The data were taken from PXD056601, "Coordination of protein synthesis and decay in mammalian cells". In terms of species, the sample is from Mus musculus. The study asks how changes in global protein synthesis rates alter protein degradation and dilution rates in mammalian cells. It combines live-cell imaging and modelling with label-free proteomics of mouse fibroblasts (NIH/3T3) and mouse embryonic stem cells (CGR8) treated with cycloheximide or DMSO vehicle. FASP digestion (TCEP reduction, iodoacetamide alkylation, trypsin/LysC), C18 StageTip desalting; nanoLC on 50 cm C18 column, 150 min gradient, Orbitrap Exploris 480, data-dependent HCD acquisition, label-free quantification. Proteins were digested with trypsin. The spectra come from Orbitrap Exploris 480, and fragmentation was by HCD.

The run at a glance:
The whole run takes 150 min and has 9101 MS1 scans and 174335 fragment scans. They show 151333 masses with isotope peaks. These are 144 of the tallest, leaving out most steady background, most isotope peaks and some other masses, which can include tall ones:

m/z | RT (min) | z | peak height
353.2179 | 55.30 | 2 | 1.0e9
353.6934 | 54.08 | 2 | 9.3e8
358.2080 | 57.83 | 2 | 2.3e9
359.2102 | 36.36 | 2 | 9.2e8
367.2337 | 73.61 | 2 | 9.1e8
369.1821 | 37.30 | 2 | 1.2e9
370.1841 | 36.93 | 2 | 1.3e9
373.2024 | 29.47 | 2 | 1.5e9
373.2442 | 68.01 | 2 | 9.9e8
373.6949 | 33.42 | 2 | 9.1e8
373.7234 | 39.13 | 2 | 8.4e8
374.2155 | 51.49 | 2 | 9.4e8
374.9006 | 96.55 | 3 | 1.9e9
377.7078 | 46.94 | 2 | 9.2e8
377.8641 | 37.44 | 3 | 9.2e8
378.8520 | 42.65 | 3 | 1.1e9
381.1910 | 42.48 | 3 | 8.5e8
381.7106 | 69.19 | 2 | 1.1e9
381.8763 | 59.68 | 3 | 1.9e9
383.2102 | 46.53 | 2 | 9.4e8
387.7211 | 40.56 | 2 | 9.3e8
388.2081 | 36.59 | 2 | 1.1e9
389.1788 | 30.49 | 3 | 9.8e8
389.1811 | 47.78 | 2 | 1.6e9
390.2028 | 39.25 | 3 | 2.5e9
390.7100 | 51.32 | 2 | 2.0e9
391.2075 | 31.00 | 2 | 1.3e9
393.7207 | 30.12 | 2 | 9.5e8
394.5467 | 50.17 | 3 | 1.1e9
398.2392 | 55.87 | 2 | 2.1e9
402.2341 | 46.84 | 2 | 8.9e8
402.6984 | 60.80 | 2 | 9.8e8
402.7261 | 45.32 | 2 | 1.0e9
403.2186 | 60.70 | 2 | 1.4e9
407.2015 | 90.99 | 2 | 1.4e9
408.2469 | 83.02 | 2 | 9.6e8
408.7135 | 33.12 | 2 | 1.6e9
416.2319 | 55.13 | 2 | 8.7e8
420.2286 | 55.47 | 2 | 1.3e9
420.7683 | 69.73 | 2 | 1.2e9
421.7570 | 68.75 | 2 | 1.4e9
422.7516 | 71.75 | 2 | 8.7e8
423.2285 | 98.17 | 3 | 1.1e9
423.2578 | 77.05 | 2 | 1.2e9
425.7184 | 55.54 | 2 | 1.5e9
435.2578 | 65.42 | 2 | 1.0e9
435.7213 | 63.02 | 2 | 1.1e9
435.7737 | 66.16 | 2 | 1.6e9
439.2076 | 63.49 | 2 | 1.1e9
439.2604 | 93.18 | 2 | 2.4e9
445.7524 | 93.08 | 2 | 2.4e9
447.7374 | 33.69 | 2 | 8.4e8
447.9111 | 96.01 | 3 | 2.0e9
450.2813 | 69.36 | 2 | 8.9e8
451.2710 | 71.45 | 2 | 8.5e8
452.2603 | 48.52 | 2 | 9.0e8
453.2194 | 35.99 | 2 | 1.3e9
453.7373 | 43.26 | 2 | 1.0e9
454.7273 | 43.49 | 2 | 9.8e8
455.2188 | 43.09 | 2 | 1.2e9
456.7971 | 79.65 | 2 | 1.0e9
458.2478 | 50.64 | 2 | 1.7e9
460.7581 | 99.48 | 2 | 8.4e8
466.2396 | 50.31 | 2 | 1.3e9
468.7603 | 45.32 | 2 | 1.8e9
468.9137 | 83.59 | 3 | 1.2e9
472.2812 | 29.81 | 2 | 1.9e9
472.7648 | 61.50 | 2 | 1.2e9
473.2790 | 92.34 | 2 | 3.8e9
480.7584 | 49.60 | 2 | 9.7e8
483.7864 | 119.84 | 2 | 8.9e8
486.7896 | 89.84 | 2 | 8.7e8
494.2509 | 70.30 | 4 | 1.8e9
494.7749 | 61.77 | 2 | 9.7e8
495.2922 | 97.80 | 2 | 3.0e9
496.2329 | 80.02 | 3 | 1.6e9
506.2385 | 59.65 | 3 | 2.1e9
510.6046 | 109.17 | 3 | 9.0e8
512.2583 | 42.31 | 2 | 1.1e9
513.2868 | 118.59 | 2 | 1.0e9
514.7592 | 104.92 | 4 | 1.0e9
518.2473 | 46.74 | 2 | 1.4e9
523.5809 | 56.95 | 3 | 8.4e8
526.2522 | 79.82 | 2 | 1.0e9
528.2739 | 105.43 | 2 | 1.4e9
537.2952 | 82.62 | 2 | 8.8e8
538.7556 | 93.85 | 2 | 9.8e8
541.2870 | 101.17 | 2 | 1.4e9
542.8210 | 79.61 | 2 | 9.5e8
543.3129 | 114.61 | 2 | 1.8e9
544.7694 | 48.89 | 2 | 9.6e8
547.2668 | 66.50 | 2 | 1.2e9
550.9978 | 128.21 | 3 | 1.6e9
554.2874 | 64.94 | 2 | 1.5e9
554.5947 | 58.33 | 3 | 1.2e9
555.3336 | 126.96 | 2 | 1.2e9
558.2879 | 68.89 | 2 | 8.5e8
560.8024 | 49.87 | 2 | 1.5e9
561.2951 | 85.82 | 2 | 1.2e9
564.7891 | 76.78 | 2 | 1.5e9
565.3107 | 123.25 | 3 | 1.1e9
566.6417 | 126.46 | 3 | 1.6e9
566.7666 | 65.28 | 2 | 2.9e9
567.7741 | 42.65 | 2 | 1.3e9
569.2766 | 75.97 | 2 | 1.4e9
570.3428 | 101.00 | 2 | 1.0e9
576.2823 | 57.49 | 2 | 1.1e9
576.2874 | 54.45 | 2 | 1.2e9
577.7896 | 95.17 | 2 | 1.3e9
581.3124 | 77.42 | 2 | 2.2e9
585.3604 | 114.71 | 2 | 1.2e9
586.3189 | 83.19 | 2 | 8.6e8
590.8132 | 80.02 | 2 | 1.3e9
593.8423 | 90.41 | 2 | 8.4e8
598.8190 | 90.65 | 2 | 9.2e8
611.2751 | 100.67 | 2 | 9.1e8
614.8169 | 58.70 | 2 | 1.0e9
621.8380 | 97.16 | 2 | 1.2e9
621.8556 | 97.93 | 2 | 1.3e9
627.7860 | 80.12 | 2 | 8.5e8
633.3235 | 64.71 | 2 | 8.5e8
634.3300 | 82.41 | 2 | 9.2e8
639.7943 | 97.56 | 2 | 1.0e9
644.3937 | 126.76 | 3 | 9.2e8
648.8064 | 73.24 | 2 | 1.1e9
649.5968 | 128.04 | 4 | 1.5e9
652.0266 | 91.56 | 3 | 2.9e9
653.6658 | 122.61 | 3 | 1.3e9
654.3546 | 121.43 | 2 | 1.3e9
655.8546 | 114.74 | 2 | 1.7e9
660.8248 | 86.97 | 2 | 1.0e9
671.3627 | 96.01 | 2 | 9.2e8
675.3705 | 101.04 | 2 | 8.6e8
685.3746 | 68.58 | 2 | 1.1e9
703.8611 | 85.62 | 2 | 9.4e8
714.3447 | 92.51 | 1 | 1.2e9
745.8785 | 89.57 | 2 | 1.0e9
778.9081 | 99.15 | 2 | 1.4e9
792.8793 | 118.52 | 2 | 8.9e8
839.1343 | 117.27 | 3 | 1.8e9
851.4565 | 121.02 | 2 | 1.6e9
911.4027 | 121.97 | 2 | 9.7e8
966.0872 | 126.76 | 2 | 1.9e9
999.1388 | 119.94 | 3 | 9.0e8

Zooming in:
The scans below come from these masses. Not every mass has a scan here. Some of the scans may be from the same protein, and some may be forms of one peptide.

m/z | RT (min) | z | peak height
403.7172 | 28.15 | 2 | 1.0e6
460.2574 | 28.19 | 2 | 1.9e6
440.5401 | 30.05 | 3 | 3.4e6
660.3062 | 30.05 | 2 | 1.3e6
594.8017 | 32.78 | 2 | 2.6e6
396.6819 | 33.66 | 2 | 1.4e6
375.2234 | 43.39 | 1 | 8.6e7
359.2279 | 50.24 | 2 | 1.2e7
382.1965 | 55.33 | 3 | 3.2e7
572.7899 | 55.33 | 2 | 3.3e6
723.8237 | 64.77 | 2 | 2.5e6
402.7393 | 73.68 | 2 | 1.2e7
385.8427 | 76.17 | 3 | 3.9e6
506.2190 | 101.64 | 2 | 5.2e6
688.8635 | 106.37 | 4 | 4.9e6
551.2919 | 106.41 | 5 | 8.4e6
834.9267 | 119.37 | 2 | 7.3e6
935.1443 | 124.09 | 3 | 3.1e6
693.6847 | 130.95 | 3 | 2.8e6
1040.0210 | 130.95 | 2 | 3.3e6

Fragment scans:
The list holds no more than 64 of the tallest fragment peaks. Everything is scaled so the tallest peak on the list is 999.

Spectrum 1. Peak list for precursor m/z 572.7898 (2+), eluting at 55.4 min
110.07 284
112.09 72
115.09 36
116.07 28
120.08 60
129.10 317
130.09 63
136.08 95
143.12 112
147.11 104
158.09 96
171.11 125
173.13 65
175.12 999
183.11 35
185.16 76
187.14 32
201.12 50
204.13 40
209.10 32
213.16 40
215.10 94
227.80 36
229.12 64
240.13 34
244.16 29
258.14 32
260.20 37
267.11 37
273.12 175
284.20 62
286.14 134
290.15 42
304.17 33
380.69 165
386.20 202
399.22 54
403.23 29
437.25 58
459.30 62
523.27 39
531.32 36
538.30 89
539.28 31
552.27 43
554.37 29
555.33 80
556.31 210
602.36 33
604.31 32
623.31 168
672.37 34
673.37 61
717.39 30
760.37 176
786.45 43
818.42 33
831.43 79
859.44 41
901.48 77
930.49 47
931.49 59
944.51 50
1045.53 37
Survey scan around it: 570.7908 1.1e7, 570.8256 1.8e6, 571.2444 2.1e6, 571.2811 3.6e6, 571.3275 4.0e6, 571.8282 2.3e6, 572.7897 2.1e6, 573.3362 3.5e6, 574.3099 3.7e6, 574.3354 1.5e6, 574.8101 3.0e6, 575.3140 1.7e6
Likeliest peptide: VDAVHADVYR, 99%
From: Condensin complex subunit 2 (Ncaph, Q8C156)
Fragment ions:
110.07 → Imm-H
112.09 → Imm-R-NH3
136.08 → Imm-Y
143.12 → AV-CO internal
158.09 → y(1)-NH3
171.11 → AV internal
175.12 → y(1)
209.10 → HA internal
215.10 → b(2)
258.14 → a(3)
286.14 → b(3)
380.69 → y(6)++
437.25 → y(3)
552.27 → y(4)
623.31 → y(5)
760.37 → y(6)
859.44 → y(7)

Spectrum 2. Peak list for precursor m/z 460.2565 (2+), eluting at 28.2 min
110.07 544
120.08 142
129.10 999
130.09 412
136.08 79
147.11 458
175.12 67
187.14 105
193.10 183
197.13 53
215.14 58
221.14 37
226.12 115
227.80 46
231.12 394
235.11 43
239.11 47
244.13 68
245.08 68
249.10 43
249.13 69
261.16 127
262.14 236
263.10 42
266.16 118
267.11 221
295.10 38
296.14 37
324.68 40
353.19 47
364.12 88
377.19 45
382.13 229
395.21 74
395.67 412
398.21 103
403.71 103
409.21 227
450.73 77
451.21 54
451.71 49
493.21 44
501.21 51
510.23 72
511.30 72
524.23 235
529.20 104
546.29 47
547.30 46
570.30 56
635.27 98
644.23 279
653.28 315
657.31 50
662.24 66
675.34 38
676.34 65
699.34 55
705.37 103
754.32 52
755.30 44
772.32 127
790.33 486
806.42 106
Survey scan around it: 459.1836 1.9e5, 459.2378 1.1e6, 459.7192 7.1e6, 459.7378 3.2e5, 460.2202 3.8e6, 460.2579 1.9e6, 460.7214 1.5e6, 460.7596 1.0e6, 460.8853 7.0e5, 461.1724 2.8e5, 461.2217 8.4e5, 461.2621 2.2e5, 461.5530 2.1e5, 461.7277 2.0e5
Likeliest peptide: LTGHLHNK, 99%
From: GPN-loop GTPase 1 (Gpn1, Q8VCE2)
Fragment ions:
110.07 → Imm-H
129.10 → y(1)-H2O
130.09 → y(1)-NH3
147.11 → y(1)
187.14 → a(2)
197.13 → b(2)-H2O
215.14 → b(2)
244.13 → y(2)-NH3
261.16 → y(2)
296.14 → TGH internal
324.68 → y(5)++
353.19 → y(6)++
395.21 → y(7)-NH3++
398.21 → y(3)
403.71 → y(7)++
511.30 → y(4)
705.37 → y(6)
806.42 → y(7)
Probable co-eluting peptide: KHEDFDK (2+, m/z 459.72): y(2) 262.14, b(2) 266.16, y(3) 409.21, b(4) 510.23, y(4) 524.23, y(5) 653.28, b(6) 772.32, y(6) 790.33

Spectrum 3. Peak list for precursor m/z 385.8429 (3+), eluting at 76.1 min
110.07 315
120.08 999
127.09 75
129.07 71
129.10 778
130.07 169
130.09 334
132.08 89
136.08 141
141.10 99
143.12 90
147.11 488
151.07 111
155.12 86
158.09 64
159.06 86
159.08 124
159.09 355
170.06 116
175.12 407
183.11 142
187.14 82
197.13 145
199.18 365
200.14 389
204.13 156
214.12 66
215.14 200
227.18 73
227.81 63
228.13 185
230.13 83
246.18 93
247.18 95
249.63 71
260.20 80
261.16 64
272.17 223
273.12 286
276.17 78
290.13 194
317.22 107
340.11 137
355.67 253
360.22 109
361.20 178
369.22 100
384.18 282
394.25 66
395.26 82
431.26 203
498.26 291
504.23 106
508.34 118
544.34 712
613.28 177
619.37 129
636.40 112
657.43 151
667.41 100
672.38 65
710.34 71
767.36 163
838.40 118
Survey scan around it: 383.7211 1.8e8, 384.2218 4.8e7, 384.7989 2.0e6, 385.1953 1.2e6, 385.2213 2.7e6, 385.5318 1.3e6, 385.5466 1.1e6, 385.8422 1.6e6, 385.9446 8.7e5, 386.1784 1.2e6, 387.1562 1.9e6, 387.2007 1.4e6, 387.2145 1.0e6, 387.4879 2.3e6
Likeliest peptide: MWAGPDHWR, 99%
From: Condensin complex subunit 2 (Ncaph, Q8C156)
Fragment ions:
110.07 → Imm-H
158.09 → y(1)-NH3
159.09 → Imm-W
175.12 → y(1)
249.63 → y(3)++
290.13 → a(2)
355.67 → y(5)++
361.20 → y(2)
384.18 → y(6)++
498.26 → y(3)
504.23 → y(8)-NH3++
613.28 → y(4)
710.34 → y(5)
767.36 → y(6)
838.40 → y(7)

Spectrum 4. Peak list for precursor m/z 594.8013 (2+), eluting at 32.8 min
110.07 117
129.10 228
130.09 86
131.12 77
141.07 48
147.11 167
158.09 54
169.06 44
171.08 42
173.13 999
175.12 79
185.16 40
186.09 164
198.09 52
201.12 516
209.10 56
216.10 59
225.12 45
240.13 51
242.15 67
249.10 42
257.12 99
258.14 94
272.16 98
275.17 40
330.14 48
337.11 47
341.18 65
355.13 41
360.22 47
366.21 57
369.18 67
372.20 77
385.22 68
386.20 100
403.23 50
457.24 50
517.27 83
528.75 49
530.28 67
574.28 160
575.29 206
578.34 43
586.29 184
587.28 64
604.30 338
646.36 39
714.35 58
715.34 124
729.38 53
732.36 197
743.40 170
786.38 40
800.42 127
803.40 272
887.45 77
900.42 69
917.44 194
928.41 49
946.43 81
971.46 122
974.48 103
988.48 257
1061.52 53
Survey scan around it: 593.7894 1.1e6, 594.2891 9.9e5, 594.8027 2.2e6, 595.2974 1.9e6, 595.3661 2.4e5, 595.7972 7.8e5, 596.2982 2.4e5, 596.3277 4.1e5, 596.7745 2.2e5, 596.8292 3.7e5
Likeliest peptide: SLANAQSNQQK, 99%
From: GPN-loop GTPase 1 (Gpn1, Q8VCE2)
Fragment ions:
129.10 → y(1)-H2O
130.09 → y(1)-NH3
147.11 → y(1)
158.09 → AN-CO internal
173.13 → a(2)
186.09 → AN internal
201.12 → b(2)
257.12 → QQ internal
258.14 → y(2)-NH3
272.16 → b(3)
275.17 → y(2)
330.14 → QSN internal
369.18 → b(4)-NH3
385.22 → y(3)-H2O
386.20 → b(4)
403.23 → y(3)
457.24 → b(5)
517.27 → y(4)
586.29 → p-NH3++
587.28 → y(5)-NH3
604.30 → y(5)
714.35 → y(6)-H2O
715.34 → y(6)-NH3
732.36 → y(6)
803.40 → y(7)
900.42 → y(8)-NH3
917.44 → y(8)
971.46 → y(9)-NH3
988.48 → y(9)
Probable co-eluting peptide: QSSSGPASQGGVK (2+, m/z 595.29): b(2) 216.10, y(4) 360.22, y(8) 743.40, y(9) 800.42, y(11) 974.48, y(12) 1061.52

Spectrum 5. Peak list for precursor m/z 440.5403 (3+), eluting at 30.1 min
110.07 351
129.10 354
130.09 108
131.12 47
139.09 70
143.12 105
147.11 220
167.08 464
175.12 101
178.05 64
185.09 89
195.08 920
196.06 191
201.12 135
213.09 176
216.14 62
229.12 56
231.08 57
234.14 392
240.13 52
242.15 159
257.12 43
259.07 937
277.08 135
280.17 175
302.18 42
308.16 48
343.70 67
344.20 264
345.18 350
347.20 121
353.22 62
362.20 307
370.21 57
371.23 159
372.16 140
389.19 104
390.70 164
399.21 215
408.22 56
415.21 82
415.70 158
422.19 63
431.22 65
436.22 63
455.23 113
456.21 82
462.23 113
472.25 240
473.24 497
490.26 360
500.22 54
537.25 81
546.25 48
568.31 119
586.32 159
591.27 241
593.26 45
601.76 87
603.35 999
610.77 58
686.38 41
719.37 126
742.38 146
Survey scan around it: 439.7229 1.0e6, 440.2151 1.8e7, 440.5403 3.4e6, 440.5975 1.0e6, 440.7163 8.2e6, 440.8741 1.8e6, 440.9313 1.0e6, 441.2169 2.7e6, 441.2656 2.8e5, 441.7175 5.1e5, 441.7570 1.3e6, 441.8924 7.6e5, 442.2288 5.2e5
Likeliest peptide: VEEDQKEDATR, 90%
From: DnaJ homolog subfamily C member 9 (Dnajc9, Q91WN1)
Fragment ions:
175.12 → y(1)
201.12 → a(2)
229.12 → b(2)
347.20 → y(3)
415.21 → y(7)-H2O++
415.70 → y(7)-NH3++
462.23 → y(4)
537.25 → y(9)-H2O++
546.25 → y(9)++
591.27 → y(5)
601.76 → y(10)-H2O++
610.77 → y(10)++
719.37 → y(6)

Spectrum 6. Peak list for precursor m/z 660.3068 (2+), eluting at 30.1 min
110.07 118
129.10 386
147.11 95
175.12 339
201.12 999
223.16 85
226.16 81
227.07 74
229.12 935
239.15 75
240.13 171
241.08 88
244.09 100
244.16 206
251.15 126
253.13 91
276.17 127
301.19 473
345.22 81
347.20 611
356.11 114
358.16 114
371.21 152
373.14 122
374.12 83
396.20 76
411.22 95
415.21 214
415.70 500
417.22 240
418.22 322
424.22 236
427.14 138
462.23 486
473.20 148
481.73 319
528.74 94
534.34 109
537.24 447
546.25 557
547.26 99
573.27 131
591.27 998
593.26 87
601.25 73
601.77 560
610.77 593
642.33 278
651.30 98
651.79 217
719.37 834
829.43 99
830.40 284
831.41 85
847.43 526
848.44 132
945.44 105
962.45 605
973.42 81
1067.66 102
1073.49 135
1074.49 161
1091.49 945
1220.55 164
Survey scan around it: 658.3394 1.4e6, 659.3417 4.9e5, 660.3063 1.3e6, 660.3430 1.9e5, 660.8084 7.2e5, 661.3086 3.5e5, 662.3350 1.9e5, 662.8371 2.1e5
The same neutral mass as scan 5, at another charge and at about the same time. Recurring here: scan 5's b(2), y(1), y(3), y(4), y(5), y(6), y(9)++ and y(10)++.
Likeliest peptide: VEEDQKEDATR, 99%
From: DnaJ homolog subfamily C member 9 (Dnajc9, Q91WN1)
Fragment ions:
175.12 → y(1)
201.12 → a(2)
229.12 → b(2)
244.09 → DQ internal
276.17 → y(2)
347.20 → y(3)
358.16 → b(3)
373.14 → EDQ internal
415.21 → y(7)-H2O++
415.70 → y(7)-NH3++
424.22 → y(7)++
462.23 → y(4)
473.20 → b(4)
481.73 → y(8)++
537.24 → y(9)-H2O++
546.25 → y(9)++
573.27 → y(5)-H2O
591.27 → y(5)
601.25 → b(5)
601.77 → y(10)-H2O++
610.77 → y(10)++
651.30 → p-H2O++
651.79 → p-NH3++
719.37 → y(6)
830.40 → y(7)-NH3
847.43 → y(7)
945.44 → y(8)-NH3
962.45 → y(8)
973.42 → b(8)
1073.49 → y(9)-H2O
1074.49 → y(9)-NH3
1091.49 → y(9)
1220.55 → y(10)

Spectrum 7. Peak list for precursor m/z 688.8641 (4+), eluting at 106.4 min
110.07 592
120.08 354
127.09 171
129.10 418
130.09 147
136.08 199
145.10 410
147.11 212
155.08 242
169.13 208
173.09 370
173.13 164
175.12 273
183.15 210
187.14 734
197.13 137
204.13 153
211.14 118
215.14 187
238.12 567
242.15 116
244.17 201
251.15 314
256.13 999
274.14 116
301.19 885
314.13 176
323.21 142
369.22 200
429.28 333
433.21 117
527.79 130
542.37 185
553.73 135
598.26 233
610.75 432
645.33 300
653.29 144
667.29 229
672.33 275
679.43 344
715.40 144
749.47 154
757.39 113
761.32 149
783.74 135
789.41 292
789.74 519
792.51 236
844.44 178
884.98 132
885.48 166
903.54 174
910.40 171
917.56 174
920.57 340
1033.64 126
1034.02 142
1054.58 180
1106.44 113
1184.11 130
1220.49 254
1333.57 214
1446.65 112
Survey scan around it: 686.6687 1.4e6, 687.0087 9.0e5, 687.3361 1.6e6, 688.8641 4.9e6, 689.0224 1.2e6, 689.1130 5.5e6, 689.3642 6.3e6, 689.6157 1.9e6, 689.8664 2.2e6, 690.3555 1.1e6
Likeliest peptide: ATTLPTDFHYETDNLIQLHLKPGK, 99%
From: Condensin complex subunit 2 (Ncaph, Q8C156)
Fragment ions:
110.07 → Imm-H
120.08 → Imm-F
129.10 → y(1)-H2O
130.09 → y(1)-NH3
136.08 → Imm-Y
145.10 → a(2)
147.11 → y(1)
155.08 → b(2)-H2O
173.09 → b(2)
183.15 → LP-CO internal
187.14 → TL-CO internal
197.13 → TL-H2O internal
204.13 → y(2)
211.14 → LP internal
215.14 → TL internal
242.15 → IQ internal
251.15 → LH internal
256.13 → b(3)-H2O
274.14 → b(3)
301.19 → y(3)
314.13 → PTD internal
429.28 → y(4)
542.37 → y(5)
598.26 → PTDFH internal
679.43 → y(6)
761.32 → PTDFHY internal
789.41 → y(20)+++
789.74 → y(20)+++ M+1
792.51 → y(7)
884.98 → y(15)++
885.48 → y(15)++ M+1
903.54 → y(8)-NH3
920.57 → y(8)

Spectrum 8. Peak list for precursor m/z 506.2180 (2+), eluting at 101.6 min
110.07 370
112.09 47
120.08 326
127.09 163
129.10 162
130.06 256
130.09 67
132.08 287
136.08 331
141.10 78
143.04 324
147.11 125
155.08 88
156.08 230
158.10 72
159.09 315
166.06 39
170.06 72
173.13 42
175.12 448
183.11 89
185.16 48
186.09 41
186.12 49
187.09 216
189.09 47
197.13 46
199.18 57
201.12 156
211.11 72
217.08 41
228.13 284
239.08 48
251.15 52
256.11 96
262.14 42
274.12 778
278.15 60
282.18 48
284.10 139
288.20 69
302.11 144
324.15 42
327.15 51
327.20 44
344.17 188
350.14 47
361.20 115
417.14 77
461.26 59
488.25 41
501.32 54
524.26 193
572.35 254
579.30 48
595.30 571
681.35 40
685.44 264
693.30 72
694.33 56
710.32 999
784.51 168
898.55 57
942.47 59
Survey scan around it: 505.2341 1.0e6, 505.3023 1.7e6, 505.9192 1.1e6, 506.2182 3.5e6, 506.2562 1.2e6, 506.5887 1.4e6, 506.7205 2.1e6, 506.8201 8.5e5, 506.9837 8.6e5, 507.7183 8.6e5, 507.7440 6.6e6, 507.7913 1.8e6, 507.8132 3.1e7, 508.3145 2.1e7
Likeliest peptide: DWDAYWR, 99%
From: DnaJ homolog subfamily C member 9 (Dnajc9, Q91WN1)
Fragment ions:
112.09 → Imm-R-NH3
136.08 → Imm-Y
159.09 → Imm-W
175.12 → y(1)
274.12 → a(2)
284.10 → b(2)-H2O
302.11 → b(2)
344.17 → y(2)-NH3
350.14 → DAY internal
361.20 → y(2)
417.14 → b(3)
524.26 → y(3)
595.30 → y(4)
693.30 → y(5)-NH3
710.32 → y(5)
Probable co-eluting peptide: LNVLANVIR (2+, m/z 506.32): b(2) 228.13, y(2) 288.20, b(3) 327.20, y(4) 501.32, y(5) 572.35, y(6) 685.44, y(7) 784.51, y(8) 898.55

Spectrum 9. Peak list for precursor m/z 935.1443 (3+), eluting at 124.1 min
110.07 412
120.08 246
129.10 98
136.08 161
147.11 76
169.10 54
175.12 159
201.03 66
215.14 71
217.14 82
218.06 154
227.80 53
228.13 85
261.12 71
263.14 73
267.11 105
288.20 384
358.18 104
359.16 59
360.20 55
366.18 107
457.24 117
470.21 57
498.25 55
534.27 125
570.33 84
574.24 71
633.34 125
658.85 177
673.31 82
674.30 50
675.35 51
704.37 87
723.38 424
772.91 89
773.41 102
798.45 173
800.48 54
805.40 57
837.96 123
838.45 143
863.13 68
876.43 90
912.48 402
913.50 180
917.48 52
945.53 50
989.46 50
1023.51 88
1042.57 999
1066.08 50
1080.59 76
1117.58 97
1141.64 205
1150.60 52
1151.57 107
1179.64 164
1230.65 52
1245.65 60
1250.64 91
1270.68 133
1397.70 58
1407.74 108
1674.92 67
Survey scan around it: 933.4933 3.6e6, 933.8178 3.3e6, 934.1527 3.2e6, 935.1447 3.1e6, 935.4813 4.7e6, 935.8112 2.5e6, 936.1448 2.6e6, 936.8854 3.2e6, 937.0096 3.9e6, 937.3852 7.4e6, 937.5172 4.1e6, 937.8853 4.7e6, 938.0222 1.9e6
Likeliest peptide: GC(cam)PPYVINLDPAVHEVPFPANIDIR, 90%
From: GPN-loop GTPase 1 (Gpn1, Q8VCE2)
Fragment ions:
110.07 → Imm-H
120.08 → Imm-F
136.08 → Imm-Y
169.10 → PA internal
175.12 → y(1)
218.06 → b(2)
228.13 → IN internal
261.12 → PY internal
263.14 → YV internal
267.11 → HE internal
288.20 → y(2)
358.18 → PPY internal
366.18 → VHE internal
457.24 → PPYV internal
534.27 → PAVHE internal
570.33 → PPYVI internal
633.34 → PAVHEV internal
674.30 → b(6)
704.37 → y(12)++
798.45 → y(7)
837.96 → y(15)++
838.45 → y(15)++ M+1
945.53 → y(8)
1042.57 → y(9)
1141.64 → y(10)
1270.68 → y(11)
1407.74 → y(12)
1674.92 → y(15)

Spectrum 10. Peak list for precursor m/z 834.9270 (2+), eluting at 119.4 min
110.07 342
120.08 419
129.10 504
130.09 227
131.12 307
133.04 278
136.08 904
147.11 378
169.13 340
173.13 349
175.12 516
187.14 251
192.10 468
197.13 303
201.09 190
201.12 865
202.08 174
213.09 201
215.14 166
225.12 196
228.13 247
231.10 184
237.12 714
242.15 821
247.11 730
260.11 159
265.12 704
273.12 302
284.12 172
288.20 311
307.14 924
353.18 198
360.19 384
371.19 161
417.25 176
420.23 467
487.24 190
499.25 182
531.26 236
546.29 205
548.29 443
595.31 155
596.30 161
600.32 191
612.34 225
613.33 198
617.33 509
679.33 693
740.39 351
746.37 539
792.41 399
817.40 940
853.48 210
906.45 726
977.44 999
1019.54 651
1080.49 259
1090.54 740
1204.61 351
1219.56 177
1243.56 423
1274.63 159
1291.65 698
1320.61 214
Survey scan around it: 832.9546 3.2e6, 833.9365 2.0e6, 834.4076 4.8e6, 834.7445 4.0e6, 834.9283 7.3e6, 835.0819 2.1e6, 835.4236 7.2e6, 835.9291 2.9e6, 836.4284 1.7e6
Likeliest peptide: YTISNALNLMQIC(cam)K, 99%
From: Ribonuclease P protein subunit p30 (Rpp30, O88796)
Fragment ions:
129.10 → y(1)-H2O
130.09 → y(1)-NH3
133.04 → Imm-C(cam)
136.08 → Imm-Y
147.11 → y(1)
173.13 → IS-CO internal
187.14 → TI-CO internal
197.13 → TI-H2O internal
201.12 → IS internal
202.08 → SN internal
215.14 → TI internal
228.13 → LN internal
237.12 → a(2)
242.15 → QI internal
247.11 → b(2)-H2O
260.11 → MQ internal
265.12 → b(2)
273.12 → SNA internal
307.14 → y(2)
360.19 → b(3)-H2O
420.23 → y(3)
487.24 → NLMQ internal
531.26 → y(4)-NH3
548.29 → y(4)
679.33 → y(5)
746.37 → b(7)-NH3
792.41 → y(6)
906.45 → y(7)
1019.54 → y(8)
1204.61 → y(10)
1274.63 → y(11)-NH3
1291.65 → y(11)

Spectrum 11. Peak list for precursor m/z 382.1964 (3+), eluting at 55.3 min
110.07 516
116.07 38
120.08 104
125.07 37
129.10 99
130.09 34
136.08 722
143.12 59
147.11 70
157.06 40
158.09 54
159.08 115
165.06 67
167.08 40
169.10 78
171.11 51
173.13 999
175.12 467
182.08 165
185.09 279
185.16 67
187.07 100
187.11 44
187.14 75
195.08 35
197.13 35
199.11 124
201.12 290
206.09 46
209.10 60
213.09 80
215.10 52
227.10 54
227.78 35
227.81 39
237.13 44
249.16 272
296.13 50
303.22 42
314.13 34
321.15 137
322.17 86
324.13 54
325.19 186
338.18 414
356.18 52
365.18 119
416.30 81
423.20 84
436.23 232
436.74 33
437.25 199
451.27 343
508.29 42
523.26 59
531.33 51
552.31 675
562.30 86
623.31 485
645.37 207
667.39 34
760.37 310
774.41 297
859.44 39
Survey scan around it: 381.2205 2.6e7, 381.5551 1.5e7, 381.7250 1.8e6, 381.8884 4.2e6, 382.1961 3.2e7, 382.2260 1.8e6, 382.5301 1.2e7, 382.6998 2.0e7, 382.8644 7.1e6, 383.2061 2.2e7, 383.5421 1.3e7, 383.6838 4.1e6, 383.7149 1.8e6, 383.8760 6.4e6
The same neutral mass as scan 1, in a different charge state and at about the same time. Shared peaks include that scan's b(2), y(1), y(3), y(5), y(6) and y(7).
Likeliest peptide: VDAVHADVYR, 98%
From: Condensin complex subunit 2 (Ncaph, Q8C156)
Fragment ions:
110.07 → Imm-H
136.08 → Imm-Y
158.09 → y(1)-NH3
175.12 → y(1)
187.11 → a(2)
215.10 → b(2)
321.15 → y(2)-NH3
324.13 → HAD internal
338.18 → y(2)
423.20 → DAVH internal
437.25 → y(3)
523.26 → y(9)++
623.31 → y(5)
760.37 → y(6)
859.44 → y(7)

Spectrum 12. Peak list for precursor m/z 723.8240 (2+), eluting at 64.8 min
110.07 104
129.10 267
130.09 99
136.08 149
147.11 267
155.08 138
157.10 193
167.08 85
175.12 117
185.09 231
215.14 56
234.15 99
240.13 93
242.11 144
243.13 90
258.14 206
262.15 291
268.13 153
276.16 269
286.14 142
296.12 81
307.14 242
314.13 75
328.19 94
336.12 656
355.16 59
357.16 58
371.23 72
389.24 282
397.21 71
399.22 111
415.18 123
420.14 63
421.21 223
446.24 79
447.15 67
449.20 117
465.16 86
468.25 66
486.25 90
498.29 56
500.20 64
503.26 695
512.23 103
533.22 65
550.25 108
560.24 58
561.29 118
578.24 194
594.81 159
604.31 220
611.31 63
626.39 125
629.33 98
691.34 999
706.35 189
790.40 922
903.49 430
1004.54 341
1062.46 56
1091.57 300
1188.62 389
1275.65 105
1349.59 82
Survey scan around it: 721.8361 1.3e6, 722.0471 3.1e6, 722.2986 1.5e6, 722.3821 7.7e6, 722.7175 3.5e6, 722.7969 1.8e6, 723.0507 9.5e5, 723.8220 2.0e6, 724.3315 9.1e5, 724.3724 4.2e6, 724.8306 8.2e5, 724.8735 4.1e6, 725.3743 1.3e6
Likeliest peptide: PSEADDESLPVC(cam)K, 99%
From: Ribonuclease P protein subunit p30 (Rpp30, O88796)
Fragment ions:
129.10 → y(1)-H2O
130.09 → y(1)-NH3
147.11 → y(1)
157.10 → a(2)
167.08 → b(2)-H2O
185.09 → b(2)
286.14 → a(3)
296.12 → b(3)-H2O
307.14 → y(2)
314.13 → b(3)
500.20 → b(5)
503.26 → y(4)
1062.46 → y(9)
1349.59 → y(12)

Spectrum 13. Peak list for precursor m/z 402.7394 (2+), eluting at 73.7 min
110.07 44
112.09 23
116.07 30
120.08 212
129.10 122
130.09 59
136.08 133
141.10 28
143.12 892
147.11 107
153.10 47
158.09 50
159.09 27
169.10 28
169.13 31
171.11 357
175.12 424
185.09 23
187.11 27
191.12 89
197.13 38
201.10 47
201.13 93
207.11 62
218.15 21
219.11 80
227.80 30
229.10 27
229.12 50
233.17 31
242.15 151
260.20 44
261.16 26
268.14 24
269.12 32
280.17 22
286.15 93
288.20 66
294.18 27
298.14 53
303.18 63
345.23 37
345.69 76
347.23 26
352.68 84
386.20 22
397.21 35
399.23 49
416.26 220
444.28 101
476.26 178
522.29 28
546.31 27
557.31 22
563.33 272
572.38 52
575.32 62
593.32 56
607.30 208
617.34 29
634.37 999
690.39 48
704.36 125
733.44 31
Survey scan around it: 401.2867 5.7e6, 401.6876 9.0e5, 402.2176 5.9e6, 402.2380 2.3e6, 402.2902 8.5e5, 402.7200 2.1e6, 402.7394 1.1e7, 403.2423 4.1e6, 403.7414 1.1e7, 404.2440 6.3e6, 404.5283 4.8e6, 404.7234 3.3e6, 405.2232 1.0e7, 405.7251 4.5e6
Likeliest peptide: AVAFLQR, 90%
Fragment ions:
112.09 → Imm-R-NH3
120.08 → Imm-F
143.12 → a(2)
153.10 → b(2)-H2O
158.09 → y(1)-NH3
171.11 → b(2)
175.12 → y(1)
191.12 → AF-CO internal
219.11 → AF internal
233.17 → FL-CO internal
242.15 → b(3)
261.16 → FL internal
286.15 → y(2)-NH3
303.18 → y(2)
399.23 → y(3)-NH3
416.26 → y(3)
546.31 → y(4)-NH3
563.33 → y(4)
617.34 → y(5)-NH3
634.37 → y(5)
733.44 → y(6)

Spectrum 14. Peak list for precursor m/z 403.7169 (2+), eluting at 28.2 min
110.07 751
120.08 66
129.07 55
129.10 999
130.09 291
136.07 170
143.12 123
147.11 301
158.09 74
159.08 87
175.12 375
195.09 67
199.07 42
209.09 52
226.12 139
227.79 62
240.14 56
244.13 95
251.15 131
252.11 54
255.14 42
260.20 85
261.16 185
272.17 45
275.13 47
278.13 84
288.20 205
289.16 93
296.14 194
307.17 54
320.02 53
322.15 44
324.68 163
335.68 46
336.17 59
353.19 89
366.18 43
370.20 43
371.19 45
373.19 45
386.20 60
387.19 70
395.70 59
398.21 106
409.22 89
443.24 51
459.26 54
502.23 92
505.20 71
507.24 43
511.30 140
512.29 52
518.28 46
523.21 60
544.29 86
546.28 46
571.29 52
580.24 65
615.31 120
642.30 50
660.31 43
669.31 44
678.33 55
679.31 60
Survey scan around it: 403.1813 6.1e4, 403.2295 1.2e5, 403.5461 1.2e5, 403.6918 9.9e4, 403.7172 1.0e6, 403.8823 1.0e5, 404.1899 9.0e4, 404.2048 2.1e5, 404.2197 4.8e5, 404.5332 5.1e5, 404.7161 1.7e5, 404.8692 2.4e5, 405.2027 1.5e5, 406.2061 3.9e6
Against scan 2, this peptide measures about 113.08 Da lighter. Recurring here: scan 2's y(1), y(2), y(3), y(4), y(5)++ and y(6)++.
Likeliest peptide: TGHLHNK, 99%
From: GPN-loop GTPase 1 (Gpn1, Q8VCE2)
Fragment ions:
110.07 → Imm-H
129.10 → y(1)-H2O
130.09 → y(1)-NH3
147.11 → y(1)
159.08 → b(2)
244.13 → y(2)-NH3
261.16 → y(2)
296.14 → b(3)
322.15 → b(6)-NH3++
324.68 → y(5)++
353.19 → y(6)++
398.21 → y(3)
409.22 → b(4)
511.30 → y(4)
518.28 → a(5)
546.28 → b(5)

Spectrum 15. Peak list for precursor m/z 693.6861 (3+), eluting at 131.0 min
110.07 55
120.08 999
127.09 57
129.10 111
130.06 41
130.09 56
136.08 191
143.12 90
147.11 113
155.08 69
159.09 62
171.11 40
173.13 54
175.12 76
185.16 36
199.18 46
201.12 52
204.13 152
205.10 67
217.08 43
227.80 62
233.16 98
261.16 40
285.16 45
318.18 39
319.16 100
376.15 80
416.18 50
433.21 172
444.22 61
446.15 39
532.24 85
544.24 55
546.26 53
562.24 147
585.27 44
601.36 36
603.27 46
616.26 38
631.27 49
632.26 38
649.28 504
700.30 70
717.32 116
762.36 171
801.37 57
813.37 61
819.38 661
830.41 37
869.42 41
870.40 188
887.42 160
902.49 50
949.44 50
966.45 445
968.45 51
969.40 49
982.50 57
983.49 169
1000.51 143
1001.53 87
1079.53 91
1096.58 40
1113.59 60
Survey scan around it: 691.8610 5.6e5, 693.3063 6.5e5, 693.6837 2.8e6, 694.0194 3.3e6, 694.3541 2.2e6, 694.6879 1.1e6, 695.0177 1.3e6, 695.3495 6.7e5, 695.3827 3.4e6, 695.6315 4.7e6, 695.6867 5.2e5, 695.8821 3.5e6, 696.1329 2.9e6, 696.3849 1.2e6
Likeliest peptide: GPYDVANLGLLFGLSENDGK, 99%
From: Ribonuclease P protein subunit p30 (Rpp30, O88796)
Fragment ions:
120.08 → Imm-F
127.09 → a(2)
129.10 → y(1)-H2O
130.09 → y(1)-NH3
136.08 → Imm-Y
143.12 → VA-CO internal
147.11 → y(1)
155.08 → b(2)
171.11 → VA internal
173.13 → LS-CO internal
201.12 → LS internal
204.13 → y(2)
205.10 → FG internal
217.08 → SE internal
233.16 → LF-CO internal
261.16 → LF internal
285.16 → VAN internal
318.18 → LFG internal
319.16 → y(3)
376.15 → PYD internal
416.18 → y(4)-NH3
532.24 → b(5)
544.24 → y(5)-H2O
546.26 → PYDVA internal
562.24 → y(5)
585.27 → b(6)-H2O
603.27 → b(6)
631.27 → y(6)-H2O
649.28 → y(6)
700.30 → b(7)-NH3
717.32 → b(7)
762.36 → y(7)
801.37 → y(8)-H2O
813.37 → b(8)-NH3
819.38 → y(8)
830.41 → b(8)
869.42 → b(9)-H2O
870.40 → b(9)-NH3
887.42 → b(9)
966.45 → y(9)
982.50 → b(10)-H2O
983.49 → b(10)-NH3
1000.51 → b(10)
1079.53 → y(10)
1113.59 → b(11)

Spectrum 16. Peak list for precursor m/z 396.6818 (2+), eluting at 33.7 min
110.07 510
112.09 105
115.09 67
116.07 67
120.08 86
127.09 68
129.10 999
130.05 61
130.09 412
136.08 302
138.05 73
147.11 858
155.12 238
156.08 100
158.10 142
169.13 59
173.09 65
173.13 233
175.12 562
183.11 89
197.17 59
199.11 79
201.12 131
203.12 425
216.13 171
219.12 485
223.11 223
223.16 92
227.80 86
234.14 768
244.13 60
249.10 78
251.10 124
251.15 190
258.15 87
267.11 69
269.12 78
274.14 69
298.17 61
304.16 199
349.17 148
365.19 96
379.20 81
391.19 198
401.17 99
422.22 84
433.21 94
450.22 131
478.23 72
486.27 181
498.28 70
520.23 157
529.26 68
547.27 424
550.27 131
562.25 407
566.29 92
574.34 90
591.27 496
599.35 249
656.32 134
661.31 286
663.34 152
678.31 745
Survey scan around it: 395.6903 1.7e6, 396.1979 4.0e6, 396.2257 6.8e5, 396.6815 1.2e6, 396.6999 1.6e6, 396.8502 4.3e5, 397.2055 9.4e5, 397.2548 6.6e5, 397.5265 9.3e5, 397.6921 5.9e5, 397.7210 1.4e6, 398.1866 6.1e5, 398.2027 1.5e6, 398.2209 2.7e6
Likeliest peptide: no reliable match

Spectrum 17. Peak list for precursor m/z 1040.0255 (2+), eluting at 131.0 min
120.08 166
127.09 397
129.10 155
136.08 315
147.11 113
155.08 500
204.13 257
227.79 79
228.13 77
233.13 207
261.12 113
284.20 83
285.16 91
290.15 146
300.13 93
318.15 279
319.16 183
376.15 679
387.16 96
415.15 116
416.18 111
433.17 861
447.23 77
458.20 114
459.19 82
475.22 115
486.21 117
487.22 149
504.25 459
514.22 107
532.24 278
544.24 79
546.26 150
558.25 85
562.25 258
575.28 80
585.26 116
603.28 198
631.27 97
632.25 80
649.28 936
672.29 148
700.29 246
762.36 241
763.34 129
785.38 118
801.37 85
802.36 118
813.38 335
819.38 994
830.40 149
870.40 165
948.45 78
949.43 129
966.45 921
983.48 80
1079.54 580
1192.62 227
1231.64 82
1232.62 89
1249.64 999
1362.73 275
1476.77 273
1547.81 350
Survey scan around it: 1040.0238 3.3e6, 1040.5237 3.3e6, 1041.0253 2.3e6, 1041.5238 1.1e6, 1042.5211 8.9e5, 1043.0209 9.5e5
The same neutral mass as scan 15, at another charge and at about the same time. Recurring here: scan 15's y(2), y(3), y(5), y(6), y(7), y(8), y(9) and y(10).
Likeliest peptide: GPYDVANLGLLFGLSENDGK, 99%
From: Ribonuclease P protein subunit p30 (Rpp30, O88796)
Fragment ions:
120.08 → Imm-F
127.09 → a(2)
129.10 → y(1)-H2O
136.08 → Imm-Y
147.11 → y(1)
155.08 → b(2)
204.13 → y(2)
228.13 → NL internal
233.13 → PY-CO internal
261.12 → PY internal
284.20 → LGL internal
285.16 → VAN internal
290.15 → a(3)
300.13 → b(3)-H2O
318.15 → b(3)
319.16 → y(3)
376.15 → PYD internal
416.18 → y(4)-NH3
475.22 → PYDV internal
504.25 → a(5)
514.22 → b(5)-H2O
532.24 → b(5)
544.24 → y(5)-H2O
546.26 → PYDVA internal
562.25 → y(5)
575.28 → a(6)
585.26 → b(6)-H2O
603.28 → b(6)
631.27 → y(6)-H2O
632.25 → y(6)-NH3
649.28 → y(6)
700.29 → b(7)-NH3
762.36 → y(7)
801.37 → y(8)-H2O
802.36 → y(8)-NH3
813.38 → b(8)-NH3
819.38 → y(8)
830.40 → b(8)
870.40 → b(9)-NH3
948.45 → y(9)-H2O
949.43 → y(9)-NH3
966.45 → y(9)
983.48 → b(10)-NH3
1079.54 → y(10)
1192.62 → y(11)
1231.64 → y(12)-H2O
1232.62 → y(12)-NH3
1249.64 → y(12)
1362.73 → y(13)
1476.77 → y(14)
1547.81 → y(15)

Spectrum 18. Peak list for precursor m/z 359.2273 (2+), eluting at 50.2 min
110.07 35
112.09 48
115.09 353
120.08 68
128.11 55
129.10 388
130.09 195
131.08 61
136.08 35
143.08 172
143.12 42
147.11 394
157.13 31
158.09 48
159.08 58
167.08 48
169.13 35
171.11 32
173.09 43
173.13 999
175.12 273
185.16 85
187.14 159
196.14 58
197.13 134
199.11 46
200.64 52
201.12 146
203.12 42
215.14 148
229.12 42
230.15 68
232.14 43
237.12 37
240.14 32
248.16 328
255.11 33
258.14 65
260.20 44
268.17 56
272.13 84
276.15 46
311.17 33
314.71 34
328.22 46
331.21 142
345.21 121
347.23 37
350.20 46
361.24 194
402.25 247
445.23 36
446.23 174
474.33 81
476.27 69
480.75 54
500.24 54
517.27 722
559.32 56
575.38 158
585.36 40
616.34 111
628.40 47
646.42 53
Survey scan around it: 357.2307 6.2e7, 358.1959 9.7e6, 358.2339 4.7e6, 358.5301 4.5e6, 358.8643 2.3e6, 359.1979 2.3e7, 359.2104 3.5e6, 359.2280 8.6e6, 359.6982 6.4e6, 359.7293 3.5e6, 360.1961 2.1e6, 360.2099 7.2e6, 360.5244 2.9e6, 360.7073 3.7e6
Likeliest peptide: AATILTK, 99%
From: Condensin complex subunit 2 (Ncaph, Q8C156)
Fragment ions:
115.09 → a(2)
129.10 → y(1)-H2O
130.09 → y(1)-NH3
143.08 → b(2)
147.11 → y(1)
230.15 → y(2)-H2O
248.16 → y(2)
314.71 → y(6)-H2O++
328.22 → TIL internal
361.24 → y(3)
474.33 → y(4)
575.38 → y(5)
628.40 → y(6)-H2O
646.42 → y(6)

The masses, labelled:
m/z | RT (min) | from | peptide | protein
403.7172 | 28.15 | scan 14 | TGHLHNK | Gpn1
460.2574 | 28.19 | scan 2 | LTGHLHNK | Gpn1
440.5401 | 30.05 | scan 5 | VEEDQKEDATR | Dnajc9
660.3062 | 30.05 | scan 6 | VEEDQKEDATR | Dnajc9
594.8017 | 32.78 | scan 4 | SLANAQSNQQK | Gpn1
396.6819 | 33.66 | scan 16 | no label | -
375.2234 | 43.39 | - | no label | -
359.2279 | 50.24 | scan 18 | AATILTK | Ncaph
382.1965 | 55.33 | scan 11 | VDAVHADVYR | Ncaph
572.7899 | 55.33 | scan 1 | VDAVHADVYR | Ncaph
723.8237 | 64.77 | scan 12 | PSEADDESLPVC(cam)K | Rpp30
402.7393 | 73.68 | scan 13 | AVAFLQR | -
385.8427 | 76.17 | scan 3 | MWAGPDHWR | Ncaph
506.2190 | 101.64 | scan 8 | DWDAYWR | Dnajc9
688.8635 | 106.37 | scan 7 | ATTLPTDFHYETDNLIQLHLKPGK | Ncaph
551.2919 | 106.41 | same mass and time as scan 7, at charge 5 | ATTLPTDFHYETDNLIQLHLKPGK | Ncaph
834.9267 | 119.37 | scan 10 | YTISNALNLMQIC(cam)K | Rpp30
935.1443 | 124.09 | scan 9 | GC(cam)PPYVINLDPAVHEVPFPANIDIR | Gpn1
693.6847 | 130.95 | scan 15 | GPYDVANLGLLFGLSENDGK | Rpp30
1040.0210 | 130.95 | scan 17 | GPYDVANLGLLFGLSENDGK | Rpp30

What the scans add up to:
- Scans 1, 3, 7, 11 and 18: 4 peptides of Condensin complex subunit 2 (Ncaph, Q8C156). These scans cover residues 164-173, 431-439, 482-488 and 498-521 of its 731 residues.
- Scans 2, 4, 9 and 14: 4 peptides of GPN-loop GTPase 1 (Gpn1, Q8VCE2). These scans cover residues 39-71 and 279-289 of its 372 residues.
- Scans 5, 6 and 8: 2 peptides of DnaJ homolog subfamily C member 9 (Dnajc9, Q91WN1). These scans cover residues 47-57 and 96-102 of its 259 residues.
- Scans 10, 12, 15 and 17: 3 peptides of Ribonuclease P protein subunit p30 (Rpp30, O88796). These scans cover residues 168-181, 199-218 and 250-262 of its 268 residues.